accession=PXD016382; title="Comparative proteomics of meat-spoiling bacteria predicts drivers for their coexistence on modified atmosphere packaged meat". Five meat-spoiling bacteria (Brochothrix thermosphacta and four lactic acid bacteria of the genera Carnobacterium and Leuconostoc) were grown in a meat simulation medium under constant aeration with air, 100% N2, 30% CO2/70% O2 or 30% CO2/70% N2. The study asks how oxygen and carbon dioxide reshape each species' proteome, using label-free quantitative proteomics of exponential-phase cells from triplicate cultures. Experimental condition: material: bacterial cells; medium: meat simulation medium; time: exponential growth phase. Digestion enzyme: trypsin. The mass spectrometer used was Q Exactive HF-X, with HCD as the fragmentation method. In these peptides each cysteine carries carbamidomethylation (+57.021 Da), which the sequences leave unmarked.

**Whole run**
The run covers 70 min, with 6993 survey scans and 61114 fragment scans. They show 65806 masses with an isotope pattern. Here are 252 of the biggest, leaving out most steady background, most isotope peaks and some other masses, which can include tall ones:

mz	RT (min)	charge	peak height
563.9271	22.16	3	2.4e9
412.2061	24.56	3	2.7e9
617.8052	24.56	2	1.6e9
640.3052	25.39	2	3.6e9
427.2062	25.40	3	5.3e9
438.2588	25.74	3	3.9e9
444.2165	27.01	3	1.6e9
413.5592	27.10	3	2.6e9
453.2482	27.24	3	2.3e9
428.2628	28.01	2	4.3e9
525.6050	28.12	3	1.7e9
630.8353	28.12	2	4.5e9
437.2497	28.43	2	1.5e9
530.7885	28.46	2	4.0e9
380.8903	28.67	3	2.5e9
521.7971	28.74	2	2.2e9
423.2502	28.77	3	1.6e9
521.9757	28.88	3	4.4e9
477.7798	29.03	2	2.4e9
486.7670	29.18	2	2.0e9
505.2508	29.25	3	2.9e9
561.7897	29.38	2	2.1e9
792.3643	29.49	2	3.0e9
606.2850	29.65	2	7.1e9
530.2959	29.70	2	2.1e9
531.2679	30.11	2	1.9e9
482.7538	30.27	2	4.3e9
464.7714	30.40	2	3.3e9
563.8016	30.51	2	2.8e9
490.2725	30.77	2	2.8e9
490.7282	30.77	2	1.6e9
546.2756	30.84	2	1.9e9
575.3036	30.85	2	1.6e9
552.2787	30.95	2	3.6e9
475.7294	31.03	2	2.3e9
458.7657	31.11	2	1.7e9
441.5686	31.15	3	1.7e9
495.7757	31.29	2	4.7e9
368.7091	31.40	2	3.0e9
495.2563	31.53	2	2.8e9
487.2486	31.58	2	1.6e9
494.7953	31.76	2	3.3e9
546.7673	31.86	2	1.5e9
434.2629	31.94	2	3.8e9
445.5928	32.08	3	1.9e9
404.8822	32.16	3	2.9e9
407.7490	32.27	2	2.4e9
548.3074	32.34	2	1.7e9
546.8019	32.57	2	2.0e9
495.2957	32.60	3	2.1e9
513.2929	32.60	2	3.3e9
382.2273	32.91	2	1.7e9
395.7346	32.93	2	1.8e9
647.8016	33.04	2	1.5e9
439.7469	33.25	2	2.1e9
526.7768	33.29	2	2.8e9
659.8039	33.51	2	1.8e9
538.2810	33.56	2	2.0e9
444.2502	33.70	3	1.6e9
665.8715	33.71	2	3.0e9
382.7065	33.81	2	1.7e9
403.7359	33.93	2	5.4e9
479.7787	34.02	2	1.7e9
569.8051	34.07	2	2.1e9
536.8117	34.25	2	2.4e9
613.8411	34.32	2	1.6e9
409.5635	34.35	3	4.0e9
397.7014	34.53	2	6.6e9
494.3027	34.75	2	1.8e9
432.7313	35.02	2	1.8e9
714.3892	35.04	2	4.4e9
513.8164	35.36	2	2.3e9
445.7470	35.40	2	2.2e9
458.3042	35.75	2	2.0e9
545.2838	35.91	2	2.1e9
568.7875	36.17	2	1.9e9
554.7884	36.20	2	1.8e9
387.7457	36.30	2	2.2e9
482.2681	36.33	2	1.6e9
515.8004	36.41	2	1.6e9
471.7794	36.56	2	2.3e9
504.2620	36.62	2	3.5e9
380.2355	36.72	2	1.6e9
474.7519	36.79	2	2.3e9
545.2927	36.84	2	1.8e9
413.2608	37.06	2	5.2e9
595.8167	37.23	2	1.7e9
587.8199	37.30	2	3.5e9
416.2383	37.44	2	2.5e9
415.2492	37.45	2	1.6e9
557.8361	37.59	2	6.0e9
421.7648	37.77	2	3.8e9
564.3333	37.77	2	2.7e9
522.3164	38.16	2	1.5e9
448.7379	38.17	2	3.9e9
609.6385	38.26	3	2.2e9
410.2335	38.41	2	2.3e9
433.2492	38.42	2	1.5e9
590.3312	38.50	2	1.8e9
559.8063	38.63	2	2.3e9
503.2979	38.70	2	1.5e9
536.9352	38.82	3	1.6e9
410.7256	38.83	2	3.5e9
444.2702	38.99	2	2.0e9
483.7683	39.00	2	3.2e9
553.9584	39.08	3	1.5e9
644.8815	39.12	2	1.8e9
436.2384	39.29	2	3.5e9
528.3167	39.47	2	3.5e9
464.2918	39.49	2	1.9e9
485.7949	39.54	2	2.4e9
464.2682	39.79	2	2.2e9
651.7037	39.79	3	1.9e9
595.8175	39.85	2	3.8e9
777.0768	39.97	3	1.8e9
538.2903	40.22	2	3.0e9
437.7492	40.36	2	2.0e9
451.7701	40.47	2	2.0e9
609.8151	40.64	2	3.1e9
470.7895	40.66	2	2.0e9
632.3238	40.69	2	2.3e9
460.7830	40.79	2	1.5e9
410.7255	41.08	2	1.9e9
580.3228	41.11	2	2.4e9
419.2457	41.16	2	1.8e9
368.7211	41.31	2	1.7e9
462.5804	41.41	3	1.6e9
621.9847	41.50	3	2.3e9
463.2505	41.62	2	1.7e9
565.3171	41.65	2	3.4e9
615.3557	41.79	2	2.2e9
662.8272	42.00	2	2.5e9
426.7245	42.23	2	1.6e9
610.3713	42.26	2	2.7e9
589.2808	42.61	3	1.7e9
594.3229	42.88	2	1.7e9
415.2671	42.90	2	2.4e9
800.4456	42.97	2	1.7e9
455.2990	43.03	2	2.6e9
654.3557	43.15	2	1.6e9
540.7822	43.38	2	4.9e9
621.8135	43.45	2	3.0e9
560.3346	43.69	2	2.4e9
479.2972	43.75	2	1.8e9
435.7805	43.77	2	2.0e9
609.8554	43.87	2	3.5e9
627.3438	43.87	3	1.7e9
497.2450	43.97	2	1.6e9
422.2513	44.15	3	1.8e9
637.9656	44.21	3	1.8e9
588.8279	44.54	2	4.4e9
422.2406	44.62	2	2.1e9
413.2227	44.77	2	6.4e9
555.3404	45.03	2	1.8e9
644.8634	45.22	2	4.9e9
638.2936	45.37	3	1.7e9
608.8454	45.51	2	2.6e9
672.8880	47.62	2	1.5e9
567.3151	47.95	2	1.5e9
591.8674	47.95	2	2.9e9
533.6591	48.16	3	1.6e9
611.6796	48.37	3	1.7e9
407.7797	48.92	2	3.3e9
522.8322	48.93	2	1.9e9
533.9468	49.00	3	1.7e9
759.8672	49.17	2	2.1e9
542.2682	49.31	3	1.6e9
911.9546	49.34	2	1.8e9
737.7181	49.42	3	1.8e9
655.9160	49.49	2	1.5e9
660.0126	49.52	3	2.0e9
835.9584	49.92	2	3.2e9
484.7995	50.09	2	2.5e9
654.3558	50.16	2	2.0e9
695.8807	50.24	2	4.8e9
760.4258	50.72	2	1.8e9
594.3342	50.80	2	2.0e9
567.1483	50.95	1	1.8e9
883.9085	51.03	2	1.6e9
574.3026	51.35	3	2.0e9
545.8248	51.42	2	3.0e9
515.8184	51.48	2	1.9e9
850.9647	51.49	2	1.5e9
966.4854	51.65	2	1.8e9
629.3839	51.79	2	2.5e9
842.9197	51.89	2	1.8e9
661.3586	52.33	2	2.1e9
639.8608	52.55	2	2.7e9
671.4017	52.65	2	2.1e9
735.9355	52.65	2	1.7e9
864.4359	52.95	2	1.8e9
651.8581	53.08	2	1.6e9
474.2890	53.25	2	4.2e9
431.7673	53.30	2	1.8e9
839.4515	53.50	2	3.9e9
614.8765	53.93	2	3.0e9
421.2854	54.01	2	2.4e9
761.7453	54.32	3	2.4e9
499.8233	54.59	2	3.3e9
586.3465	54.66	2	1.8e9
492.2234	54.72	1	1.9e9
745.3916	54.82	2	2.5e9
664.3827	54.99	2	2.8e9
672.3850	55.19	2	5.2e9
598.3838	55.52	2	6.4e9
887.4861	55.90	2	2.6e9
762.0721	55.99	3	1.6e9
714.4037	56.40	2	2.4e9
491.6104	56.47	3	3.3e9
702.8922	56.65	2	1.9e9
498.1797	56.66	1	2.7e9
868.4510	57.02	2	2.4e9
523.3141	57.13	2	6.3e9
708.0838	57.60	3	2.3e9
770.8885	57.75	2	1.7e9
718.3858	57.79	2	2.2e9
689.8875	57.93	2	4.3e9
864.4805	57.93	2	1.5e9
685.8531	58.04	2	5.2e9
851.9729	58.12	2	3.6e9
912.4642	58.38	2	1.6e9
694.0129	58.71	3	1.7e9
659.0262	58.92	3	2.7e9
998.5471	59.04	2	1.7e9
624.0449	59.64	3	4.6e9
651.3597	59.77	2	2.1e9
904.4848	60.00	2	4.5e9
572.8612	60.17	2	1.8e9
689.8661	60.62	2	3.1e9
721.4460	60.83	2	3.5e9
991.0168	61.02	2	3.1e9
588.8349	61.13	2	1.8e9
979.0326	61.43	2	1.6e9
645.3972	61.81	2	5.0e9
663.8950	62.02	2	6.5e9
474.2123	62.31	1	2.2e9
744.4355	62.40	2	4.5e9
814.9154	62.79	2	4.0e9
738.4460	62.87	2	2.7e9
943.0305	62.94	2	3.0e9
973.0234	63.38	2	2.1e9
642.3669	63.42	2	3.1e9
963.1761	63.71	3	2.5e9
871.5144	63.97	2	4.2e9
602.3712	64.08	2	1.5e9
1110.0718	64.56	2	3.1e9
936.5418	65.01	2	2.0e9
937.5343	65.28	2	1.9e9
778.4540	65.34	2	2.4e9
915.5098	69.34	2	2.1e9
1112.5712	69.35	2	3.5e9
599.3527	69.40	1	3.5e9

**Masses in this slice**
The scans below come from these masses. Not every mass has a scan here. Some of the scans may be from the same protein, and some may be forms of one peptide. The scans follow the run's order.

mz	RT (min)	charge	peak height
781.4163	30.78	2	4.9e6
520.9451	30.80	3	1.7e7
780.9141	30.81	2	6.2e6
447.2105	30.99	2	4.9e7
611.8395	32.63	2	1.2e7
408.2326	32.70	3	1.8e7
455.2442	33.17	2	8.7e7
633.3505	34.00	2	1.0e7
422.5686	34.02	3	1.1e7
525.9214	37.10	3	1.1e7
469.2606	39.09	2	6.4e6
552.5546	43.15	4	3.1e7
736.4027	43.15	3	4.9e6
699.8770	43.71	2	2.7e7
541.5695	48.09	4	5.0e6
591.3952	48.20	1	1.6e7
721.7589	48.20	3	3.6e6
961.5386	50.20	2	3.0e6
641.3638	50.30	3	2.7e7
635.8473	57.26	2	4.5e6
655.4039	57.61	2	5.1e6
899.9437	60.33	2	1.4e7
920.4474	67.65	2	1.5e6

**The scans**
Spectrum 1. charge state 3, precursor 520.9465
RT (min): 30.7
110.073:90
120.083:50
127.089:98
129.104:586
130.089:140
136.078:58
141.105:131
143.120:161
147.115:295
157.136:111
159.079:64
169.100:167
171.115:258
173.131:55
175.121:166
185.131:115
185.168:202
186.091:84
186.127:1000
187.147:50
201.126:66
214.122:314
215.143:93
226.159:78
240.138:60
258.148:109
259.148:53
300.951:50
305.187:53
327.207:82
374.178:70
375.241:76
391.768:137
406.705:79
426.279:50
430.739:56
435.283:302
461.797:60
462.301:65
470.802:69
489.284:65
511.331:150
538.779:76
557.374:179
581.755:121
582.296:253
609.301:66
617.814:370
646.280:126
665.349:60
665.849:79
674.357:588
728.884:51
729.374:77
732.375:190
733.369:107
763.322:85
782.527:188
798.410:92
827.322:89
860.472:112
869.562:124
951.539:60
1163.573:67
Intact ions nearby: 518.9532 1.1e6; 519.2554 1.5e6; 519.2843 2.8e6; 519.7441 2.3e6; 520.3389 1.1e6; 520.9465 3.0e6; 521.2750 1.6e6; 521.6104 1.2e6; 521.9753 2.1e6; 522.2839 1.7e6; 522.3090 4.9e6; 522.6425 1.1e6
Rank 1: NVLASSEKNENSLR, very high, 99%
Protein: Transcriptional regulator CtsR (MX635_01705, A0AAW8R9Z9)
Interpreted peaks: 175.121 = y1, 186.127 = a2, 214.122 = b2, 327.207 = b3, 375.241 = y3, 430.739 = y7^2, 489.284 = y4, 538.779 = y9^2, 582.296 = y10^2, 609.301 = y11-NH3^2, 617.814 = y11^2, 665.349 = y12-H2O^2, 665.849 = y12-NH3^2, 674.357 = y12^2, 732.375 = y6, 860.472 = y7, 1163.573 = y10

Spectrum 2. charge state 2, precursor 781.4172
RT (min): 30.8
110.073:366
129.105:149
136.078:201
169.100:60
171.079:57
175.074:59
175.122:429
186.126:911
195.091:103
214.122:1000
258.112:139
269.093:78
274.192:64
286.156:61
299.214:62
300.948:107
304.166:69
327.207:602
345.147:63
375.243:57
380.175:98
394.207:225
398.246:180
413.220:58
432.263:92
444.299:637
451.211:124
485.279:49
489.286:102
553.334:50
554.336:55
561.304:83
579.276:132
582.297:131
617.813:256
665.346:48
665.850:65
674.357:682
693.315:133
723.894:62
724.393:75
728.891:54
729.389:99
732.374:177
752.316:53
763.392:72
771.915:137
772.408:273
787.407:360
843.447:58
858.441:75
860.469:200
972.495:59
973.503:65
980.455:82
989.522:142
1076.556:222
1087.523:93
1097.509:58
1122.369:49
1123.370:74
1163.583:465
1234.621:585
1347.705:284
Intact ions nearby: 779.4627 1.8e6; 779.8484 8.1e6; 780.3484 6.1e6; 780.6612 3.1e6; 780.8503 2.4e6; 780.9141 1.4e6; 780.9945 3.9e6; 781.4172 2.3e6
Rank 1: NVLASSEKNENSLR via the M+1 peak, very high, 99%
Protein: Transcriptional regulator CtsR (MX635_01705, A0AAW8R9Z9)
Interpreted peaks: 175.074 = internal SS, 175.122 = y1, 186.126 = a2, 214.122 = b2, 299.214 = a3, 327.207 = b3, 375.243 = y3, 398.246 = b4, 485.279 = b5, 489.286 = y4, 582.297 = y10^2, 617.813 = y11^2, 665.346 = y12-H2O^2, 665.850 = y12-NH3^2, 674.357 = y12^2, 723.894 = y13^2, 724.393 = y13^2+i, 732.374 = y6, 771.915 = prec-H2O^2, 772.408 = prec-NH3^2, 843.447 = y7-NH3, 860.469 = y7, 972.495 = y8-NH3, 973.503 = y8-NH3+i, 989.522 = y8, 1076.556 = y9, 1163.583 = y10, 1234.621 = y11, 1347.705 = y12

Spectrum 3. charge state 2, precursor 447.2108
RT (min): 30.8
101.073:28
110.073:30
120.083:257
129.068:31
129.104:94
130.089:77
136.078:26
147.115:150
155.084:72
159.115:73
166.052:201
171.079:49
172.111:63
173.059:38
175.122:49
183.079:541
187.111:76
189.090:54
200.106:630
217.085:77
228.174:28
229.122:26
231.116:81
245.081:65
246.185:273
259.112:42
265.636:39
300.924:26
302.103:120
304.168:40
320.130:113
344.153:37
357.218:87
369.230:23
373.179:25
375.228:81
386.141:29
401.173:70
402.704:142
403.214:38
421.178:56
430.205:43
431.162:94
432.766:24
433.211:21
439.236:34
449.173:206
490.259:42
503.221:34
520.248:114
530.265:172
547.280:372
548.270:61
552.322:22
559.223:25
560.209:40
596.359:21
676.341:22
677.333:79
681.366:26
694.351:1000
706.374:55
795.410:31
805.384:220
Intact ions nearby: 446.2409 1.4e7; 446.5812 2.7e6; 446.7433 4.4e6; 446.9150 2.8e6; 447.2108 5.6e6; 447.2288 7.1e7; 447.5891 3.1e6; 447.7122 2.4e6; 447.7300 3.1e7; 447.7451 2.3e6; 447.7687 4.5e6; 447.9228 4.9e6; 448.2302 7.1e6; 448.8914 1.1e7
Rank 1: TDFPEER, high, 90%
Protein: Ribosome maturation factor RimM (rimM, A0A7Z8CXD4)
Interpreted peaks: 120.083 = imm(F), 175.122 = y1, 189.090 = a2, 217.085 = b2, 265.636 = y4^2, 304.168 = y2, 433.211 = y3, 530.265 = y4, 677.333 = y5

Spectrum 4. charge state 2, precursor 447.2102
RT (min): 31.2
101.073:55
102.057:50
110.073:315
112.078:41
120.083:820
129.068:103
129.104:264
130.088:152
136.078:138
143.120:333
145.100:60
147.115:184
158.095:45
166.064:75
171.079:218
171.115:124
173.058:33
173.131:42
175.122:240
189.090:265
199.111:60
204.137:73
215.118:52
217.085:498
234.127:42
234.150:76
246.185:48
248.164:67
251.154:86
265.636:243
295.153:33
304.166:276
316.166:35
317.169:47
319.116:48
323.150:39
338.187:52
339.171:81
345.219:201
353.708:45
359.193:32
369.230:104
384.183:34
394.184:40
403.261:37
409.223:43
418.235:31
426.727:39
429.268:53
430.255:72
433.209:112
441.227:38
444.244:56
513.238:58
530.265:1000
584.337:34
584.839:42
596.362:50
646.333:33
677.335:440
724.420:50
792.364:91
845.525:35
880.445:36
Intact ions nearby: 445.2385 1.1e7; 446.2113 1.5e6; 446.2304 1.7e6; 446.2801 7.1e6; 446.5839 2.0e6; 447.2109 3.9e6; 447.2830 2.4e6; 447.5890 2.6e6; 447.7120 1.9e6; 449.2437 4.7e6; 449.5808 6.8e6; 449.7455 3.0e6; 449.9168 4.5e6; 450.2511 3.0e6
The same precursor as scan 3 and at about the same time. The peaks in common include scan 3's b2, y1, y2, y3, y4, y4^2 and y5.
Rank 1: TDFPEER, very high, 99%
Protein: Ribosome maturation factor RimM (rimM, A0A7Z8CXD4)
Interpreted peaks: 102.057 = imm(E), 120.083 = imm(F), 158.095 = y1-NH3, 175.122 = y1, 189.090 = a2, 217.085 = b2, 265.636 = y4^2, 304.166 = y2, 339.171 = y5^2, 433.209 = y3, 513.238 = y4-NH3, 530.265 = y4, 677.335 = y5, 792.364 = y6

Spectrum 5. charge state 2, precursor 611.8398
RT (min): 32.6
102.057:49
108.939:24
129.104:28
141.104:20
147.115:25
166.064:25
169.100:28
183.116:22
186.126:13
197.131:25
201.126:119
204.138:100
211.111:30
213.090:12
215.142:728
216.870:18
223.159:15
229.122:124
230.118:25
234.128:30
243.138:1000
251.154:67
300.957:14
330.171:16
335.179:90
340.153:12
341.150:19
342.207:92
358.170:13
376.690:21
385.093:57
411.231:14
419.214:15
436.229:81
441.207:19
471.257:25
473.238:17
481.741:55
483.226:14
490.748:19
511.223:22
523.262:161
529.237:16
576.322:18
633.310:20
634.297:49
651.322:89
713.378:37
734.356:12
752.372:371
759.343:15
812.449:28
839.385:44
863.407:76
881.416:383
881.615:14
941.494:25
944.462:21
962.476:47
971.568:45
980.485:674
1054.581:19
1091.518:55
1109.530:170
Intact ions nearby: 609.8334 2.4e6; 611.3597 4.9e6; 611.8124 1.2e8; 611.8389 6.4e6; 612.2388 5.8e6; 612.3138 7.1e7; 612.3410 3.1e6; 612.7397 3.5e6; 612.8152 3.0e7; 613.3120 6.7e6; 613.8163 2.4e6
Rank 1: APLEVTVNSHR, high, 90%
Protein: Ribosome maturation factor RimM (rimM, A0A7Z8CXD4)
Interpreted peaks: 102.057 = imm(E), 141.104 = a2, 169.100 = b2, 411.231 = b4, 576.322 = y10^2, 713.378 = y6, 812.449 = y7, 941.494 = y8, 1054.581 = y9
Probable co-eluting peptide: IEVETQSTMGK, 2+, precursor 611.81. Ions: 147.115 = y1, 204.138 = y2, 243.138 = b2, 335.179 = y3, 342.207 = b3, 436.229 = y4, 523.262 = y5, 651.322 = y6, 752.372 = y7, 881.416 = y8, 980.485 = y9, 1109.530 = y10

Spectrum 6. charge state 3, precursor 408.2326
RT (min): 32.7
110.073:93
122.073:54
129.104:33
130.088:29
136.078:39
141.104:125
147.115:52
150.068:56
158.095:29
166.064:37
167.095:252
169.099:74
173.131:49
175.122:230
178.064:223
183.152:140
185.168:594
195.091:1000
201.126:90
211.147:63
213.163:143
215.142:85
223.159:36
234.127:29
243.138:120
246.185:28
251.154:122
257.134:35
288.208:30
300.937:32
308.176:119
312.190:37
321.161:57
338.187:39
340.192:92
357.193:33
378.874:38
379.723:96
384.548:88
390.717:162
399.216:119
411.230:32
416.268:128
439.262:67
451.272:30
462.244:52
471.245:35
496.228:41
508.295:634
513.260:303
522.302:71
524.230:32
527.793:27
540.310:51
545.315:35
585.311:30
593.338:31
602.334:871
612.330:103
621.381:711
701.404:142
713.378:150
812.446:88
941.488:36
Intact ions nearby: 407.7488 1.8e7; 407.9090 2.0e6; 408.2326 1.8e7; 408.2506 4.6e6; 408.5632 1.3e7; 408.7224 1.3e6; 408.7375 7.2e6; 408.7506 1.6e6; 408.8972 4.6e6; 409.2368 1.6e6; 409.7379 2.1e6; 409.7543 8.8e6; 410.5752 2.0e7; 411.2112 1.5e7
Same neutral mass as scan 5, in a different charge state and at about the same time. The peaks in common include that scan's b2, b4, y6, y7 and y8.
Rank 1: APLEVTVNSHR, high, 90%
Protein: Ribosome maturation factor RimM (rimM, A0A7Z8CXD4)
Interpreted peaks: 110.073 = imm(H), 141.104 = a2, 158.095 = y1-NH3, 169.099 = b2, 175.122 = y1, 257.134 = y4^2, 357.193 = y6^2, 384.548 = y10^3, 399.216 = y3, 411.230 = b4, 462.244 = y8-H2O^2, 513.260 = y4, 527.793 = y9^2, 593.338 = b6-H2O, 612.330 = y5, 713.378 = y6, 812.446 = y7, 941.488 = y8
Probable co-eluting peptide: LVGEGIAR, 2+, precursor 407.75. Ions: 213.163 = b2, 416.268 = y4, 545.315 = y5, 602.334 = y6, 701.404 = y7

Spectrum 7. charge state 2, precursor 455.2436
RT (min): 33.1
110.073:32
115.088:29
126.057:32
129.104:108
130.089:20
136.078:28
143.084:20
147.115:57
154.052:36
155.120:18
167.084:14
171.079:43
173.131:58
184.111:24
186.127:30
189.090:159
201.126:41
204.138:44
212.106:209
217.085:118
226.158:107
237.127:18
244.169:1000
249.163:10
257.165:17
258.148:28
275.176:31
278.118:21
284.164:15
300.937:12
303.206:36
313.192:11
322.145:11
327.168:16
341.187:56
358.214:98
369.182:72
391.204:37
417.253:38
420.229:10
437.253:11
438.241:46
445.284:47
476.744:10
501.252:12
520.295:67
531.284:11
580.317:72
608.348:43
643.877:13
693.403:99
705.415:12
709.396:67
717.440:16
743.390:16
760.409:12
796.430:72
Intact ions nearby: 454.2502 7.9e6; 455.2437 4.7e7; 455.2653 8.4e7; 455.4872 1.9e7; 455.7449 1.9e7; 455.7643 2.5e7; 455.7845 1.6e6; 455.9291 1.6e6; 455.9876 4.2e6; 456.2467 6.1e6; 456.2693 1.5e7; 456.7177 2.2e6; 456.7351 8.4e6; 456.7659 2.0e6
Rank 1: SELYNVGK, very high, 99%
Protein: Ribosome maturation factor RimM (rimM, A0A7Z8CXD4)
Interpreted peaks: 129.104 = y1-H2O, 130.089 = y1-NH3, 136.078 = imm(Y), 147.115 = y1, 186.127 = y2-H2O, 189.090 = a2, 204.138 = y2, 217.085 = b2, 303.206 = y3, 417.253 = y4, 580.317 = y5, 693.403 = y6
Probable co-eluting peptide: LSTYGIQK, 2+, precursor 455.26. Ions: 201.126 = b2, 275.176 = y2, 445.284 = y4, 608.348 = y5, 709.396 = y6, 796.430 = y7

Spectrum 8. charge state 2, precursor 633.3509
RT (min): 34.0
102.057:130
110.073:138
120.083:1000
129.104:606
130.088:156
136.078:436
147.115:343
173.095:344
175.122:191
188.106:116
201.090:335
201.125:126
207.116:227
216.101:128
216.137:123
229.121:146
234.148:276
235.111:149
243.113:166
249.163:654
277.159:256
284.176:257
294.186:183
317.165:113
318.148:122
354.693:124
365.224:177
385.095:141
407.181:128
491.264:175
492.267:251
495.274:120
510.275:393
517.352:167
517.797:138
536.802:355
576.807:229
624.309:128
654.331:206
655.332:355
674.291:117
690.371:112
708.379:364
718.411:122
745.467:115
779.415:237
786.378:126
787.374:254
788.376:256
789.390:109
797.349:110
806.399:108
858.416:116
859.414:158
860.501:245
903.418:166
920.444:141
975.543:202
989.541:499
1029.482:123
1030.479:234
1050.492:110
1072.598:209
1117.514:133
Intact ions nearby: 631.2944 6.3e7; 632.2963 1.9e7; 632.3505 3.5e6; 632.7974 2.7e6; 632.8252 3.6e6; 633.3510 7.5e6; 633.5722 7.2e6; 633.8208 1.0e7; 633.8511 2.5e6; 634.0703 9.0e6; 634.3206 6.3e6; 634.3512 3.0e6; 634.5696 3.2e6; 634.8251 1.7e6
Rank 1: LYEDEVITKR, very high, 99%
Protein: Transcriptional regulator CtsR (MX635_01705, A0AAW8R9Z9)
Interpreted peaks: 102.057 = imm(E), 136.078 = imm(Y), 175.122 = y1, 249.163 = a2, 277.159 = b2, 495.274 = y8^2, 517.352 = y4, 576.807 = y9^2, 745.467 = y6, 860.501 = y7, 989.541 = y8

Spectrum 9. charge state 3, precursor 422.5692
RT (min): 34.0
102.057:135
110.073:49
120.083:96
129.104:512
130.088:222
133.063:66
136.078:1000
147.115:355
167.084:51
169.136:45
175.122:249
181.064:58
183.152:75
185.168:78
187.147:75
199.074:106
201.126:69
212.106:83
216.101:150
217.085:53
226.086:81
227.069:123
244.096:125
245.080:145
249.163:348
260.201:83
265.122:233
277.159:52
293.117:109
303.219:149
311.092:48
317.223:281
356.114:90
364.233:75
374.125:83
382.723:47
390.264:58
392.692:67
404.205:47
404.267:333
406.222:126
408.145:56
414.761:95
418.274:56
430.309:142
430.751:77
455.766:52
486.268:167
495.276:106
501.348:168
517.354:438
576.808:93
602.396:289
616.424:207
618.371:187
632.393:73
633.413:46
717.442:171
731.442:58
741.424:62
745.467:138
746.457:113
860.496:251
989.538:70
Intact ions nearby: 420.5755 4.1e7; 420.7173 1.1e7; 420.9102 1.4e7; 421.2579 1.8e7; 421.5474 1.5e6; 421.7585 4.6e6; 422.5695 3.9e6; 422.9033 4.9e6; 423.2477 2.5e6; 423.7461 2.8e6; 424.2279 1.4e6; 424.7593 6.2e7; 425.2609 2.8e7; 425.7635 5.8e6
Same neutral mass as scan 8, in a different charge state and at about the same time. Recurring here: scan 8's b2, y1, y4, y6, y7, y8, y8^2 and y9^2.
Rank 1: LYEDEVITKR, very high, 99%
Protein: Transcriptional regulator CtsR (MX635_01705, A0AAW8R9Z9)
Interpreted peaks: 102.057 = imm(E), 136.078 = imm(Y), 175.122 = y1, 217.085 = internal ED-CO, 227.069 = internal ED-H2O, 245.080 = internal ED, 249.163 = a2, 265.122 = internal YE-CO, 277.159 = b2, 293.117 = internal YE, 303.219 = y2, 356.114 = internal EDE-H2O, 364.233 = y6-H2O^2, 374.125 = internal EDE, 404.267 = y3, 408.145 = internal YED, 430.751 = y7^2, 486.268 = y8-H2O^2, 495.276 = y8^2, 517.354 = y4, 576.808 = y9^2, 616.424 = y5, 745.467 = y6, 860.496 = y7, 989.538 = y8

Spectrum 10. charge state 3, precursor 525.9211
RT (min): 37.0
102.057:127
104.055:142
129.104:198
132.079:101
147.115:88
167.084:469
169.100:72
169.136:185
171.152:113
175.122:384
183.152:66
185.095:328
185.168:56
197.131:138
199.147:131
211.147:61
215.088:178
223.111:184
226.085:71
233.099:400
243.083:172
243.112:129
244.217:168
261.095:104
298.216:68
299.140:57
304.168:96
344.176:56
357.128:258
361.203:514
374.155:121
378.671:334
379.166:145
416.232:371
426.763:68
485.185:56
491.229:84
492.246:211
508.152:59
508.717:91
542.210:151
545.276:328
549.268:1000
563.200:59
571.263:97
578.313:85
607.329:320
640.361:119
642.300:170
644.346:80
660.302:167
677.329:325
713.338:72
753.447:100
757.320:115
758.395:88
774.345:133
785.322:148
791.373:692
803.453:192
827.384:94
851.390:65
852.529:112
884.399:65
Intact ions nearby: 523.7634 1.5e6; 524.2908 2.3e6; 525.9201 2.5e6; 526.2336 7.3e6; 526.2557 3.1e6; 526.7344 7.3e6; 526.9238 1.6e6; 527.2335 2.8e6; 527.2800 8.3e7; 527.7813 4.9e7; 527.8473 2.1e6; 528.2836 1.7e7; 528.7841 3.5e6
Rank 1: no confident match

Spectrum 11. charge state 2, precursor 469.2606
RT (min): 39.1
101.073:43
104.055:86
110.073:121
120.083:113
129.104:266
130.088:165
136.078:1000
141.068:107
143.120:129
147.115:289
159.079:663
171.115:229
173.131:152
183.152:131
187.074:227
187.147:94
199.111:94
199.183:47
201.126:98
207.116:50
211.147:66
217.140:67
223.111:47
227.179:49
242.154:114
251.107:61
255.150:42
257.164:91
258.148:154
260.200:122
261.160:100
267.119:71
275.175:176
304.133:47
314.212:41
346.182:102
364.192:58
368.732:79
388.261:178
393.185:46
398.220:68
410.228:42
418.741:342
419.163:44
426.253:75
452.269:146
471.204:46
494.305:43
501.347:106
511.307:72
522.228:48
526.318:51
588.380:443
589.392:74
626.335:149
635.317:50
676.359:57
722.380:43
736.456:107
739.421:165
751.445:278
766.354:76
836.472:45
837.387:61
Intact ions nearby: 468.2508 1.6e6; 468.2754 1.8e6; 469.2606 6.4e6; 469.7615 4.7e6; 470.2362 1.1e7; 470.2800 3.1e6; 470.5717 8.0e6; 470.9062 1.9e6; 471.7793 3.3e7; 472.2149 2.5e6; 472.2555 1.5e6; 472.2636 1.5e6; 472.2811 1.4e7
Rank 1: DAYSIIQK, very high, 99%
Protein: Transcriptional regulator CtsR (MX635_01705, A0AAW8R9Z9)
Interpreted peaks: 101.073 = imm(Q), 129.104 = y1-H2O, 130.088 = y1-NH3, 136.078 = imm(Y), 147.115 = y1, 159.079 = a2, 173.131 = internal SI-CO, 187.074 = b2, 199.183 = internal II-CO, 201.126 = internal SI, 223.111 = internal YS-CO, 227.179 = internal II, 242.154 = internal IQ, 251.107 = internal YS, 257.164 = y2-H2O, 258.148 = y2-NH3, 275.175 = y2, 314.212 = internal SII, 346.182 = internal YSI-H2O, 364.192 = internal YSI, 388.261 = y3, 419.163 = b4-H2O, 501.347 = y4, 588.380 = y5, 751.445 = y6

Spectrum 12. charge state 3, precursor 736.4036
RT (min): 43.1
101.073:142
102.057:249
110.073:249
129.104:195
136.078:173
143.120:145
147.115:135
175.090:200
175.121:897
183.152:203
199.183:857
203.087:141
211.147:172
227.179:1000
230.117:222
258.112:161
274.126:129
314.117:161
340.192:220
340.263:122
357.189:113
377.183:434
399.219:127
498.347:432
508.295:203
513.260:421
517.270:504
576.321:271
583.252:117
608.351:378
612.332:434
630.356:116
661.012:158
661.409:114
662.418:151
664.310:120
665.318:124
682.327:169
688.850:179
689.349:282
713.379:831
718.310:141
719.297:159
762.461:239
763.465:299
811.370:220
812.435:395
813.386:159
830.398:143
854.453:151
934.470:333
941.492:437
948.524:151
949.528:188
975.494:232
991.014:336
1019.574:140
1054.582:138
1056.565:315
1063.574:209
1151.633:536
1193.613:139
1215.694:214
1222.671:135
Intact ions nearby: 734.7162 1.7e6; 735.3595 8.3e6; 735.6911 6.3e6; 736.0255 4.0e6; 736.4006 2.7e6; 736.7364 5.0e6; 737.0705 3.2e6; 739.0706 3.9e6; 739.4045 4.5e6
Relative to scan 6, the neutral mass is about 984.51 Da heavier. Recurring here: scan 6's y1, y3, y4, y5, y6, y6^2 and y8.
Rank 1: LLLCQDNKAPLEVTVNSHR, very high, 99%
Protein: Ribosome maturation factor RimM (rimM, A0A7Z8CXD4)
Interpreted peaks: 101.073 = imm(Q), 102.057 = imm(E), 110.073 = imm(H), 175.121 = y1, 183.152 = internal PL-CO, 199.183 = a2, 211.147 = internal PL, 227.179 = b2, 274.126 = internal LC, 340.192 = internal PLE, 340.263 = b3, 357.189 = y6^2, 399.219 = y3, 513.260 = y4, 576.321 = y10^2, 612.332 = y5, 661.012 = y17^3, 713.379 = y6, 854.453 = y15^2, 934.470 = y16^2, 941.492 = y8, 991.014 = y17^2, 1054.582 = y9, 1056.565 = b9, 1151.633 = y10, 1222.671 = y11

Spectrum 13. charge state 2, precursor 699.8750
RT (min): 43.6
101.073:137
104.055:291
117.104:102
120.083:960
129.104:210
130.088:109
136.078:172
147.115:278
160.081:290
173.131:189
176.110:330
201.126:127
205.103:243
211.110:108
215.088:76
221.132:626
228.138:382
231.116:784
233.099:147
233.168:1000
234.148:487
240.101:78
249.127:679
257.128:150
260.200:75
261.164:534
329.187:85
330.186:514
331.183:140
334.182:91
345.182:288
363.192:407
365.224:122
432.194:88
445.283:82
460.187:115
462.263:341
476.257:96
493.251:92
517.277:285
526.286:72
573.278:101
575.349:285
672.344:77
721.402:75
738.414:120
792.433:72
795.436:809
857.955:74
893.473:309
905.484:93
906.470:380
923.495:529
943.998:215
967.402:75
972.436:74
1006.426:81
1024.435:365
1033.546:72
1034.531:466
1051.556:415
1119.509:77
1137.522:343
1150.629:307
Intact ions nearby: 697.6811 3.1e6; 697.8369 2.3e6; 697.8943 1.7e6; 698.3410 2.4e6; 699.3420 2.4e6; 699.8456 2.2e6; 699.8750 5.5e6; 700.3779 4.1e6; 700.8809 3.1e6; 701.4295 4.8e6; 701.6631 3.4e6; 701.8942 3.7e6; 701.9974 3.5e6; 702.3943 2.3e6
Rank 1: FTVQQGYLVESK, very high, 99%
Protein: Transcriptional regulator CtsR (MX635_01705, A0AAW8R9Z9)
Interpreted peaks: 101.073 = imm(Q), 120.083 = imm(F), 129.104 = y1-H2O, 130.088 = y1-NH3, 136.078 = imm(Y), 147.115 = y1, 173.131 = internal TV-CO, 201.126 = internal TV, 221.132 = a2, 228.138 = internal VQ, 231.116 = b2-H2O, 234.148 = y2, 249.127 = b2, 257.128 = internal QQ, 329.187 = internal TVQ, 330.186 = b3-H2O, 334.182 = internal GYL, 345.182 = y3-H2O, 363.192 = y3, 462.263 = y4, 476.257 = b4, 517.277 = y9-H2O^2, 526.286 = y9^2, 575.349 = y5, 738.414 = y6, 795.436 = y7, 905.484 = y8-H2O, 906.470 = y8-NH3, 923.495 = y8, 1033.546 = y9-H2O, 1034.531 = y9-NH3, 1051.556 = y9, 1150.629 = y10

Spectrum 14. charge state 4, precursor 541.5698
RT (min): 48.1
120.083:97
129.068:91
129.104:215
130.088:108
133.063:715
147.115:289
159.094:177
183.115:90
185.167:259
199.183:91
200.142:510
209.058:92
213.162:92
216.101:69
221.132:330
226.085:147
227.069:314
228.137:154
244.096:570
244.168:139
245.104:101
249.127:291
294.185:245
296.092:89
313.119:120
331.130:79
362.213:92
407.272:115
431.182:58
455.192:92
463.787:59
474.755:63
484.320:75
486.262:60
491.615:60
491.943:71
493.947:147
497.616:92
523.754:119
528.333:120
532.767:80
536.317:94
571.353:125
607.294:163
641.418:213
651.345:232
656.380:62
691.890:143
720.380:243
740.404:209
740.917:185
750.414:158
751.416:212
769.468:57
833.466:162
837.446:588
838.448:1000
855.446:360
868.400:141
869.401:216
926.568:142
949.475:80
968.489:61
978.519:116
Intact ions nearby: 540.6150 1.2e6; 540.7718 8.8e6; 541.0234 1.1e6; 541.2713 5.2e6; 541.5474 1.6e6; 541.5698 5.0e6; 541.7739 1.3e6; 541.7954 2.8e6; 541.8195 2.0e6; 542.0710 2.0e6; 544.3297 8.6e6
Rank 1: IKEILSPGANDVWVIQRPK, high, 90%
Protein: Ribosome maturation factor RimM (rimM, A0A7Z8CXD4)
Interpreted peaks: 129.104 = y1-H2O, 130.088 = y1-NH3, 147.115 = y1, 159.094 = imm(W), 244.168 = y2, 463.787 = y7^2, 484.320 = b4, 493.947 = y13^3, 528.333 = y4, 641.418 = y5, 691.890 = y12^2, 926.568 = y7
Probable co-eluting peptide: TFIIEVM[+15.9949]GR, 2+, precursor 541.30. Ions: 249.127 = b2, 362.213 = b3, 607.294 = y5, 720.380 = y6, 833.466 = y7

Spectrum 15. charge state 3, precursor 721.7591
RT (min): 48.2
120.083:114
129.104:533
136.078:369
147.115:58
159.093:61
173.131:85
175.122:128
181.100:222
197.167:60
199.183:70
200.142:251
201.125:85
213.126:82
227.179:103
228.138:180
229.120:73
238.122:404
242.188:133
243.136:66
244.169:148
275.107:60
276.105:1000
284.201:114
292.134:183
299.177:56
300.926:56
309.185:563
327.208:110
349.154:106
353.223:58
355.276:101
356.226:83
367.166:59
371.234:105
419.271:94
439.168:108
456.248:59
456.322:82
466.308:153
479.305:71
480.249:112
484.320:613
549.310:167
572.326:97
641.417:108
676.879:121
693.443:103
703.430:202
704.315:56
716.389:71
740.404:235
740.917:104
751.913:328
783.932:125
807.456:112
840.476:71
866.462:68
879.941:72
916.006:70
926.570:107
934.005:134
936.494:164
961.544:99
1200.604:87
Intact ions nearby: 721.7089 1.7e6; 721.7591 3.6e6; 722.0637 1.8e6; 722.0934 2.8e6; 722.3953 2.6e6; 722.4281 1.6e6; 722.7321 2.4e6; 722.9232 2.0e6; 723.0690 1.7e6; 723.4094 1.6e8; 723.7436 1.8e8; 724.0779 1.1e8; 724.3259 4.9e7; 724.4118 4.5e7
The same neutral mass as scan 14, at another charge and at about the same time. Recurring here: that scan's b4, y1, y2, y5 and y7.
Rank 1: IKEILSPGANDVWVIQRPK, very high, 99%
Protein: Ribosome maturation factor RimM (rimM, A0A7Z8CXD4)
Interpreted peaks: 129.104 = y1-H2O, 147.115 = y1, 159.093 = imm(W), 242.188 = b2, 244.169 = y2, 353.223 = b3-H2O, 371.234 = b3, 456.322 = a4, 466.308 = b4-H2O, 484.320 = b4, 641.417 = y5, 783.932 = y14^2, 840.476 = y15^2, 926.570 = y7, 961.544 = y17^2

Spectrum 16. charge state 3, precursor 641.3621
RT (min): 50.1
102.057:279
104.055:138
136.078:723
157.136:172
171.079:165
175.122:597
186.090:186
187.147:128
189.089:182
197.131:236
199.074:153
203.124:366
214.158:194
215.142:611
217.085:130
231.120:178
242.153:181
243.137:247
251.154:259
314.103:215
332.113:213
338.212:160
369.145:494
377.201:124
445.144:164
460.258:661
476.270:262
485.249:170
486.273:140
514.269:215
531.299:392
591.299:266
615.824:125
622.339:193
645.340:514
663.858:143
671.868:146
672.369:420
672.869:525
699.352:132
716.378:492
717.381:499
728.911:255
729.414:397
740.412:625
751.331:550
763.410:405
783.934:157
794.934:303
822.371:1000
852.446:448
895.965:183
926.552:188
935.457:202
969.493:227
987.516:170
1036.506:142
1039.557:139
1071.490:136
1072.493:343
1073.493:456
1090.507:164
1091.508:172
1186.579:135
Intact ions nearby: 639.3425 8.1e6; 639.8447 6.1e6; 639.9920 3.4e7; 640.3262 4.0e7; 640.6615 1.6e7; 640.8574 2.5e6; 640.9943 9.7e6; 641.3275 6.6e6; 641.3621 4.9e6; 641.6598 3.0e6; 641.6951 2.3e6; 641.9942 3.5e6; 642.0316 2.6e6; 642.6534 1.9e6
Rank 1: EILSPGANDVWVIQRPK, high, 90%
Protein: Ribosome maturation factor RimM (rimM, A0A7Z8CXD4)
Interpreted peaks: 102.057 = a1, 215.142 = a2, 243.137 = b2, 338.212 = b3-H2O, 740.412 = y13^2, 783.934 = y14^2, 926.552 = y7

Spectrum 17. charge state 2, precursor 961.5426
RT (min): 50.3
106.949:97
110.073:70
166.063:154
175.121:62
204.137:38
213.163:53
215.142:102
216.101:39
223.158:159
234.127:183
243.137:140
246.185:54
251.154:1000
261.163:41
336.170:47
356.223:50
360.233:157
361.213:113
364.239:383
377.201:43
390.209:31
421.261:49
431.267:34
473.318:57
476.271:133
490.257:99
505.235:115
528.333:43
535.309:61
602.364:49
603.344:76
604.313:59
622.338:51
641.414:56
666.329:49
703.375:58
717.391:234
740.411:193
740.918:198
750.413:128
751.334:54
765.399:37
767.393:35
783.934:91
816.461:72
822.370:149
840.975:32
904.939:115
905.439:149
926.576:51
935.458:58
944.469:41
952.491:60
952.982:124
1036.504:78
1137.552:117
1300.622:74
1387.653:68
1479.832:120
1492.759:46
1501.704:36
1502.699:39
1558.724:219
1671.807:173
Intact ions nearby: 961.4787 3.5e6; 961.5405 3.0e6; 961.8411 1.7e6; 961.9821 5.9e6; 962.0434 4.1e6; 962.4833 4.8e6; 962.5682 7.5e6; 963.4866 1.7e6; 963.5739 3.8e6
Same neutral mass as scan 16, at another charge and at about the same time. The peaks in common include that scan's b2, y13^2 and y14^2.
Rank 1: EILSPGANDVWVIQRPK, high, 90%
Protein: Ribosome maturation factor RimM (rimM, A0A7Z8CXD4)
Interpreted peaks: 215.142 = a2, 243.137 = b2, 356.223 = b3, 528.333 = y4, 641.414 = y5, 740.411 = y13^2, 740.918 = y13^2+i, 783.934 = y14^2, 926.576 = y7, 1479.832 = y13
Probable co-eluting peptide: LHIGNSYTTIACDVMAR, 2+, precursor 961.48. Ions: 175.121 = y1, 251.154 = b2, 364.239 = b3, 377.201 = y3, 421.261 = b4, 476.271 = y4, 535.309 = b5, 622.338 = b6, 751.334 = y6, 822.370 = y7, 935.458 = y8, 1036.504 = y9, 1137.552 = y10, 1300.622 = y11, 1387.653 = y12, 1501.704 = y13, 1558.724 = y14, 1671.807 = y15

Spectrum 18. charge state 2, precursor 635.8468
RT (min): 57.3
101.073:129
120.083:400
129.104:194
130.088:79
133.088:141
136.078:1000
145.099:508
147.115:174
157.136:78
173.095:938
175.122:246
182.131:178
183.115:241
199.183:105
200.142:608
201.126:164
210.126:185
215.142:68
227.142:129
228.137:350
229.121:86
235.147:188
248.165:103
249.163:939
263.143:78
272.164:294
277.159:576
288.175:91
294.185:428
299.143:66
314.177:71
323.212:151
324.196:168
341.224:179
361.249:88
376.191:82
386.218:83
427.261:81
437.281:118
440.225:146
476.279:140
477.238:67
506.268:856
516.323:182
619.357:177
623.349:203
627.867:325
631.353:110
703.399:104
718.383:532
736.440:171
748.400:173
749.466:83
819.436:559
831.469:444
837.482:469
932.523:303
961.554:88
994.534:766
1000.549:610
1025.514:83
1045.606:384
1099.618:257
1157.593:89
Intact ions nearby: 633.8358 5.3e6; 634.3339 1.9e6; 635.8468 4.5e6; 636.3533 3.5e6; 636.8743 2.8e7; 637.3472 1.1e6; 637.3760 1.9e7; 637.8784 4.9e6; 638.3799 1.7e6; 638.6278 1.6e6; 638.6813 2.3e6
Rank 1: LYYLSDLIDR, very high, 99%
Protein: ABC transporter ATP-binding protein (MX635_06295, A0AAW8R8J0)
Interpreted peaks: 136.078 = imm(Y), 175.122 = y1, 249.163 = a2, 277.159 = b2, 440.225 = b3, 516.323 = y4, 631.353 = y5, 718.383 = y6, 831.469 = y7, 994.534 = y8, 1157.593 = y9

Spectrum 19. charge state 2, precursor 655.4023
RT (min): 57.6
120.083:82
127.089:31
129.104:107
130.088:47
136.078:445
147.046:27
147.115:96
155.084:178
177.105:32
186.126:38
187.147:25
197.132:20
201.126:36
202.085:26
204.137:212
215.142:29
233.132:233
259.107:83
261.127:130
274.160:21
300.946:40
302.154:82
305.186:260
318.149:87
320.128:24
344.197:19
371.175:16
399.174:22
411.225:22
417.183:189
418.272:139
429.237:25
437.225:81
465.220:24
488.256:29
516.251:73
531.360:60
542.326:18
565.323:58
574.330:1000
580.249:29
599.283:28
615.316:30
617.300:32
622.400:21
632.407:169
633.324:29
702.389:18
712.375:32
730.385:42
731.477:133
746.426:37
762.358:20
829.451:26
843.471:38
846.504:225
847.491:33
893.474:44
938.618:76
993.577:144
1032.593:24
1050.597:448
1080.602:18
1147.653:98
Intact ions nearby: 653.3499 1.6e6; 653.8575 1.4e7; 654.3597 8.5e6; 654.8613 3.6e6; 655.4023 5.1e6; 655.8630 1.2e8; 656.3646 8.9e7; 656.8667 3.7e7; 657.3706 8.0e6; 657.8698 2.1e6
Rank 1: unassigned

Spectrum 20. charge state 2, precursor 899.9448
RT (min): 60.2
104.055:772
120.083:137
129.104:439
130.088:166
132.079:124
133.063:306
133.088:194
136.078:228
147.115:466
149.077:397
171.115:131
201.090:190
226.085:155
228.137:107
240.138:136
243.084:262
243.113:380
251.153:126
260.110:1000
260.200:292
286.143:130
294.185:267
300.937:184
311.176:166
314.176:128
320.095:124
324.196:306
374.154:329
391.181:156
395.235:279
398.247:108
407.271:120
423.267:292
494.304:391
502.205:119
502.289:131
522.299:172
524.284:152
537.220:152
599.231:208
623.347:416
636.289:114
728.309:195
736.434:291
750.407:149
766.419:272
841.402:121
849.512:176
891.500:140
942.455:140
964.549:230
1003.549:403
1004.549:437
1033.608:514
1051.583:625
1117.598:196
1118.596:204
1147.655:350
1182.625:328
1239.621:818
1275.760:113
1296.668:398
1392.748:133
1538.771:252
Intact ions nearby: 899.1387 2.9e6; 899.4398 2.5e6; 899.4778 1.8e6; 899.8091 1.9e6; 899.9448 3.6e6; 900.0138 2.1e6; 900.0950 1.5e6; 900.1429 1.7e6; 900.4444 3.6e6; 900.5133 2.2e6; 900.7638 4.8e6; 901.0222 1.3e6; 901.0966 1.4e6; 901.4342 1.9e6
Rank 1: MQNQNMSDIIEAYLK via the M+1 peak, very high, 99%
Protein: Transcriptional regulator CtsR (MX635_01705, A0AAW8R9Z9)
Interpreted peaks: 104.055 = imm(M), 129.104 = y1-H2O, 130.088 = y1-NH3, 136.078 = imm(Y), 147.115 = y1, 201.090 = internal EA, 243.084 = b2-NH3, 243.113 = internal QN, 260.110 = b2, 260.200 = y2, 314.176 = internal IEA, 374.154 = b3, 423.267 = y3, 494.304 = y4, 599.231 = b5-NH3, 623.347 = y5, 736.434 = y6, 849.512 = y7, 964.549 = y8, 1051.583 = y9, 1182.625 = y10, 1296.668 = y11, 1538.771 = y13

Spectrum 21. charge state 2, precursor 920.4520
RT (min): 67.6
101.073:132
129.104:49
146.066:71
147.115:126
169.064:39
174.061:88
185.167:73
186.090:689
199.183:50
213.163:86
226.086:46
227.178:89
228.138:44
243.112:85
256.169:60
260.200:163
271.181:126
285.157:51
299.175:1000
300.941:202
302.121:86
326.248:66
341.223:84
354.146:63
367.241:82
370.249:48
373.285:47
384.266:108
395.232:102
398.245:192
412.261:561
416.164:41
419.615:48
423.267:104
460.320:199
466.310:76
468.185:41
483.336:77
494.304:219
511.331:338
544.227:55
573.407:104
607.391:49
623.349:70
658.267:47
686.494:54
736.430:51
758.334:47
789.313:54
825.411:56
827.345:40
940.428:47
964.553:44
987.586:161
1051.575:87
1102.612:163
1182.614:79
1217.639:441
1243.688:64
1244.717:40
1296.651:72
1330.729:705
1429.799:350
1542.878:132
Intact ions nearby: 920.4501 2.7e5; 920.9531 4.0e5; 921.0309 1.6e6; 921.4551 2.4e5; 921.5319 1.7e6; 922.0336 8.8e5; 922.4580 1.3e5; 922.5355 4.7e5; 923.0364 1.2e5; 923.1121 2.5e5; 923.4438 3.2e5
Rank 1: [+42.0106]-MQNQNMSDIIEAYLK, very high, 99%
Protein: Transcriptional regulator CtsR (MX635_01705, A0AAW8R9Z9)
Interpreted peaks: 101.073 = imm(Q), 129.104 = y1-H2O, 146.066 = a1, 147.115 = y1, 174.061 = b1, 260.200 = y2, 302.121 = b2, 416.164 = b3, 423.267 = y3, 494.304 = y4, 544.227 = b4, 623.349 = y5, 658.267 = b5, 736.430 = y6, 789.313 = b6, 825.411 = y14-NH3^2, 964.553 = y8, 1051.575 = y9, 1182.614 = y10, 1296.651 = y11

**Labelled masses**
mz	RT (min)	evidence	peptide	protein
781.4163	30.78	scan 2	NVLASSEKNENSLR via the M+1 peak	Transcriptional regulator CtsR (A0AAW8R9Z9)
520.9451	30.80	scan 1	NVLASSEKNENSLR	Transcriptional regulator CtsR (A0AAW8R9Z9)
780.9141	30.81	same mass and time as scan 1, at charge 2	NVLASSEKNENSLR	Transcriptional regulator CtsR (A0AAW8R9Z9)
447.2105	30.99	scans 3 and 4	TDFPEER	rimM
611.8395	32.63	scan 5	APLEVTVNSHR	rimM
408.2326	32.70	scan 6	APLEVTVNSHR	rimM
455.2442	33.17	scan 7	SELYNVGK	rimM
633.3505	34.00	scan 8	LYEDEVITKR	Transcriptional regulator CtsR (A0AAW8R9Z9)
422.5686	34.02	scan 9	LYEDEVITKR	Transcriptional regulator CtsR (A0AAW8R9Z9)
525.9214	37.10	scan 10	unlabelled	-
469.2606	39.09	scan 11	DAYSIIQK	Transcriptional regulator CtsR (A0AAW8R9Z9)
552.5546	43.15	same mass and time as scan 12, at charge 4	LLLCQDNKAPLEVTVNSHR	rimM
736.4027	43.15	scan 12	LLLCQDNKAPLEVTVNSHR	rimM
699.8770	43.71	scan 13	FTVQQGYLVESK	Transcriptional regulator CtsR (A0AAW8R9Z9)
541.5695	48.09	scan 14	IKEILSPGANDVWVIQRPK	rimM
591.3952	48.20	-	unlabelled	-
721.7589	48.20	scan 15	IKEILSPGANDVWVIQRPK	rimM
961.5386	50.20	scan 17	EILSPGANDVWVIQRPK	rimM
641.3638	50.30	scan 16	EILSPGANDVWVIQRPK	rimM
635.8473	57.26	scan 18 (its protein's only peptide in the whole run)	LYYLSDLIDR	ABC transporter ATP-binding protein (A0AAW8R8J0) (rests on one peptide)
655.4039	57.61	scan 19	unlabelled	-
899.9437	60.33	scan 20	MQNQNMSDIIEAYLK via the M+1 peak	Transcriptional regulator CtsR (A0AAW8R9Z9)
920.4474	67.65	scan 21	[+42.0106]-MQNQNMSDIIEAYLK	Transcriptional regulator CtsR (A0AAW8R9Z9)

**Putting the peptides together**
- Scans 1, 2, 8, 9, 11, 13, 20 and 21: 5 peptides of Transcriptional regulator CtsR (MX635_01705, A0AAW8R9Z9). These scans cover residues 1-15, 50-61, 97-114 and 126-139 of its 153 residues.
- Scans 3, 4, 5, 6, 7, 12, 14, 15, 16 and 17: 6 peptides of Ribosome maturation factor RimM (rimM, A0A7Z8CXD4). These scans cover residues 2-9, 26-32, 39-57 and 120-138 of its 171 residues.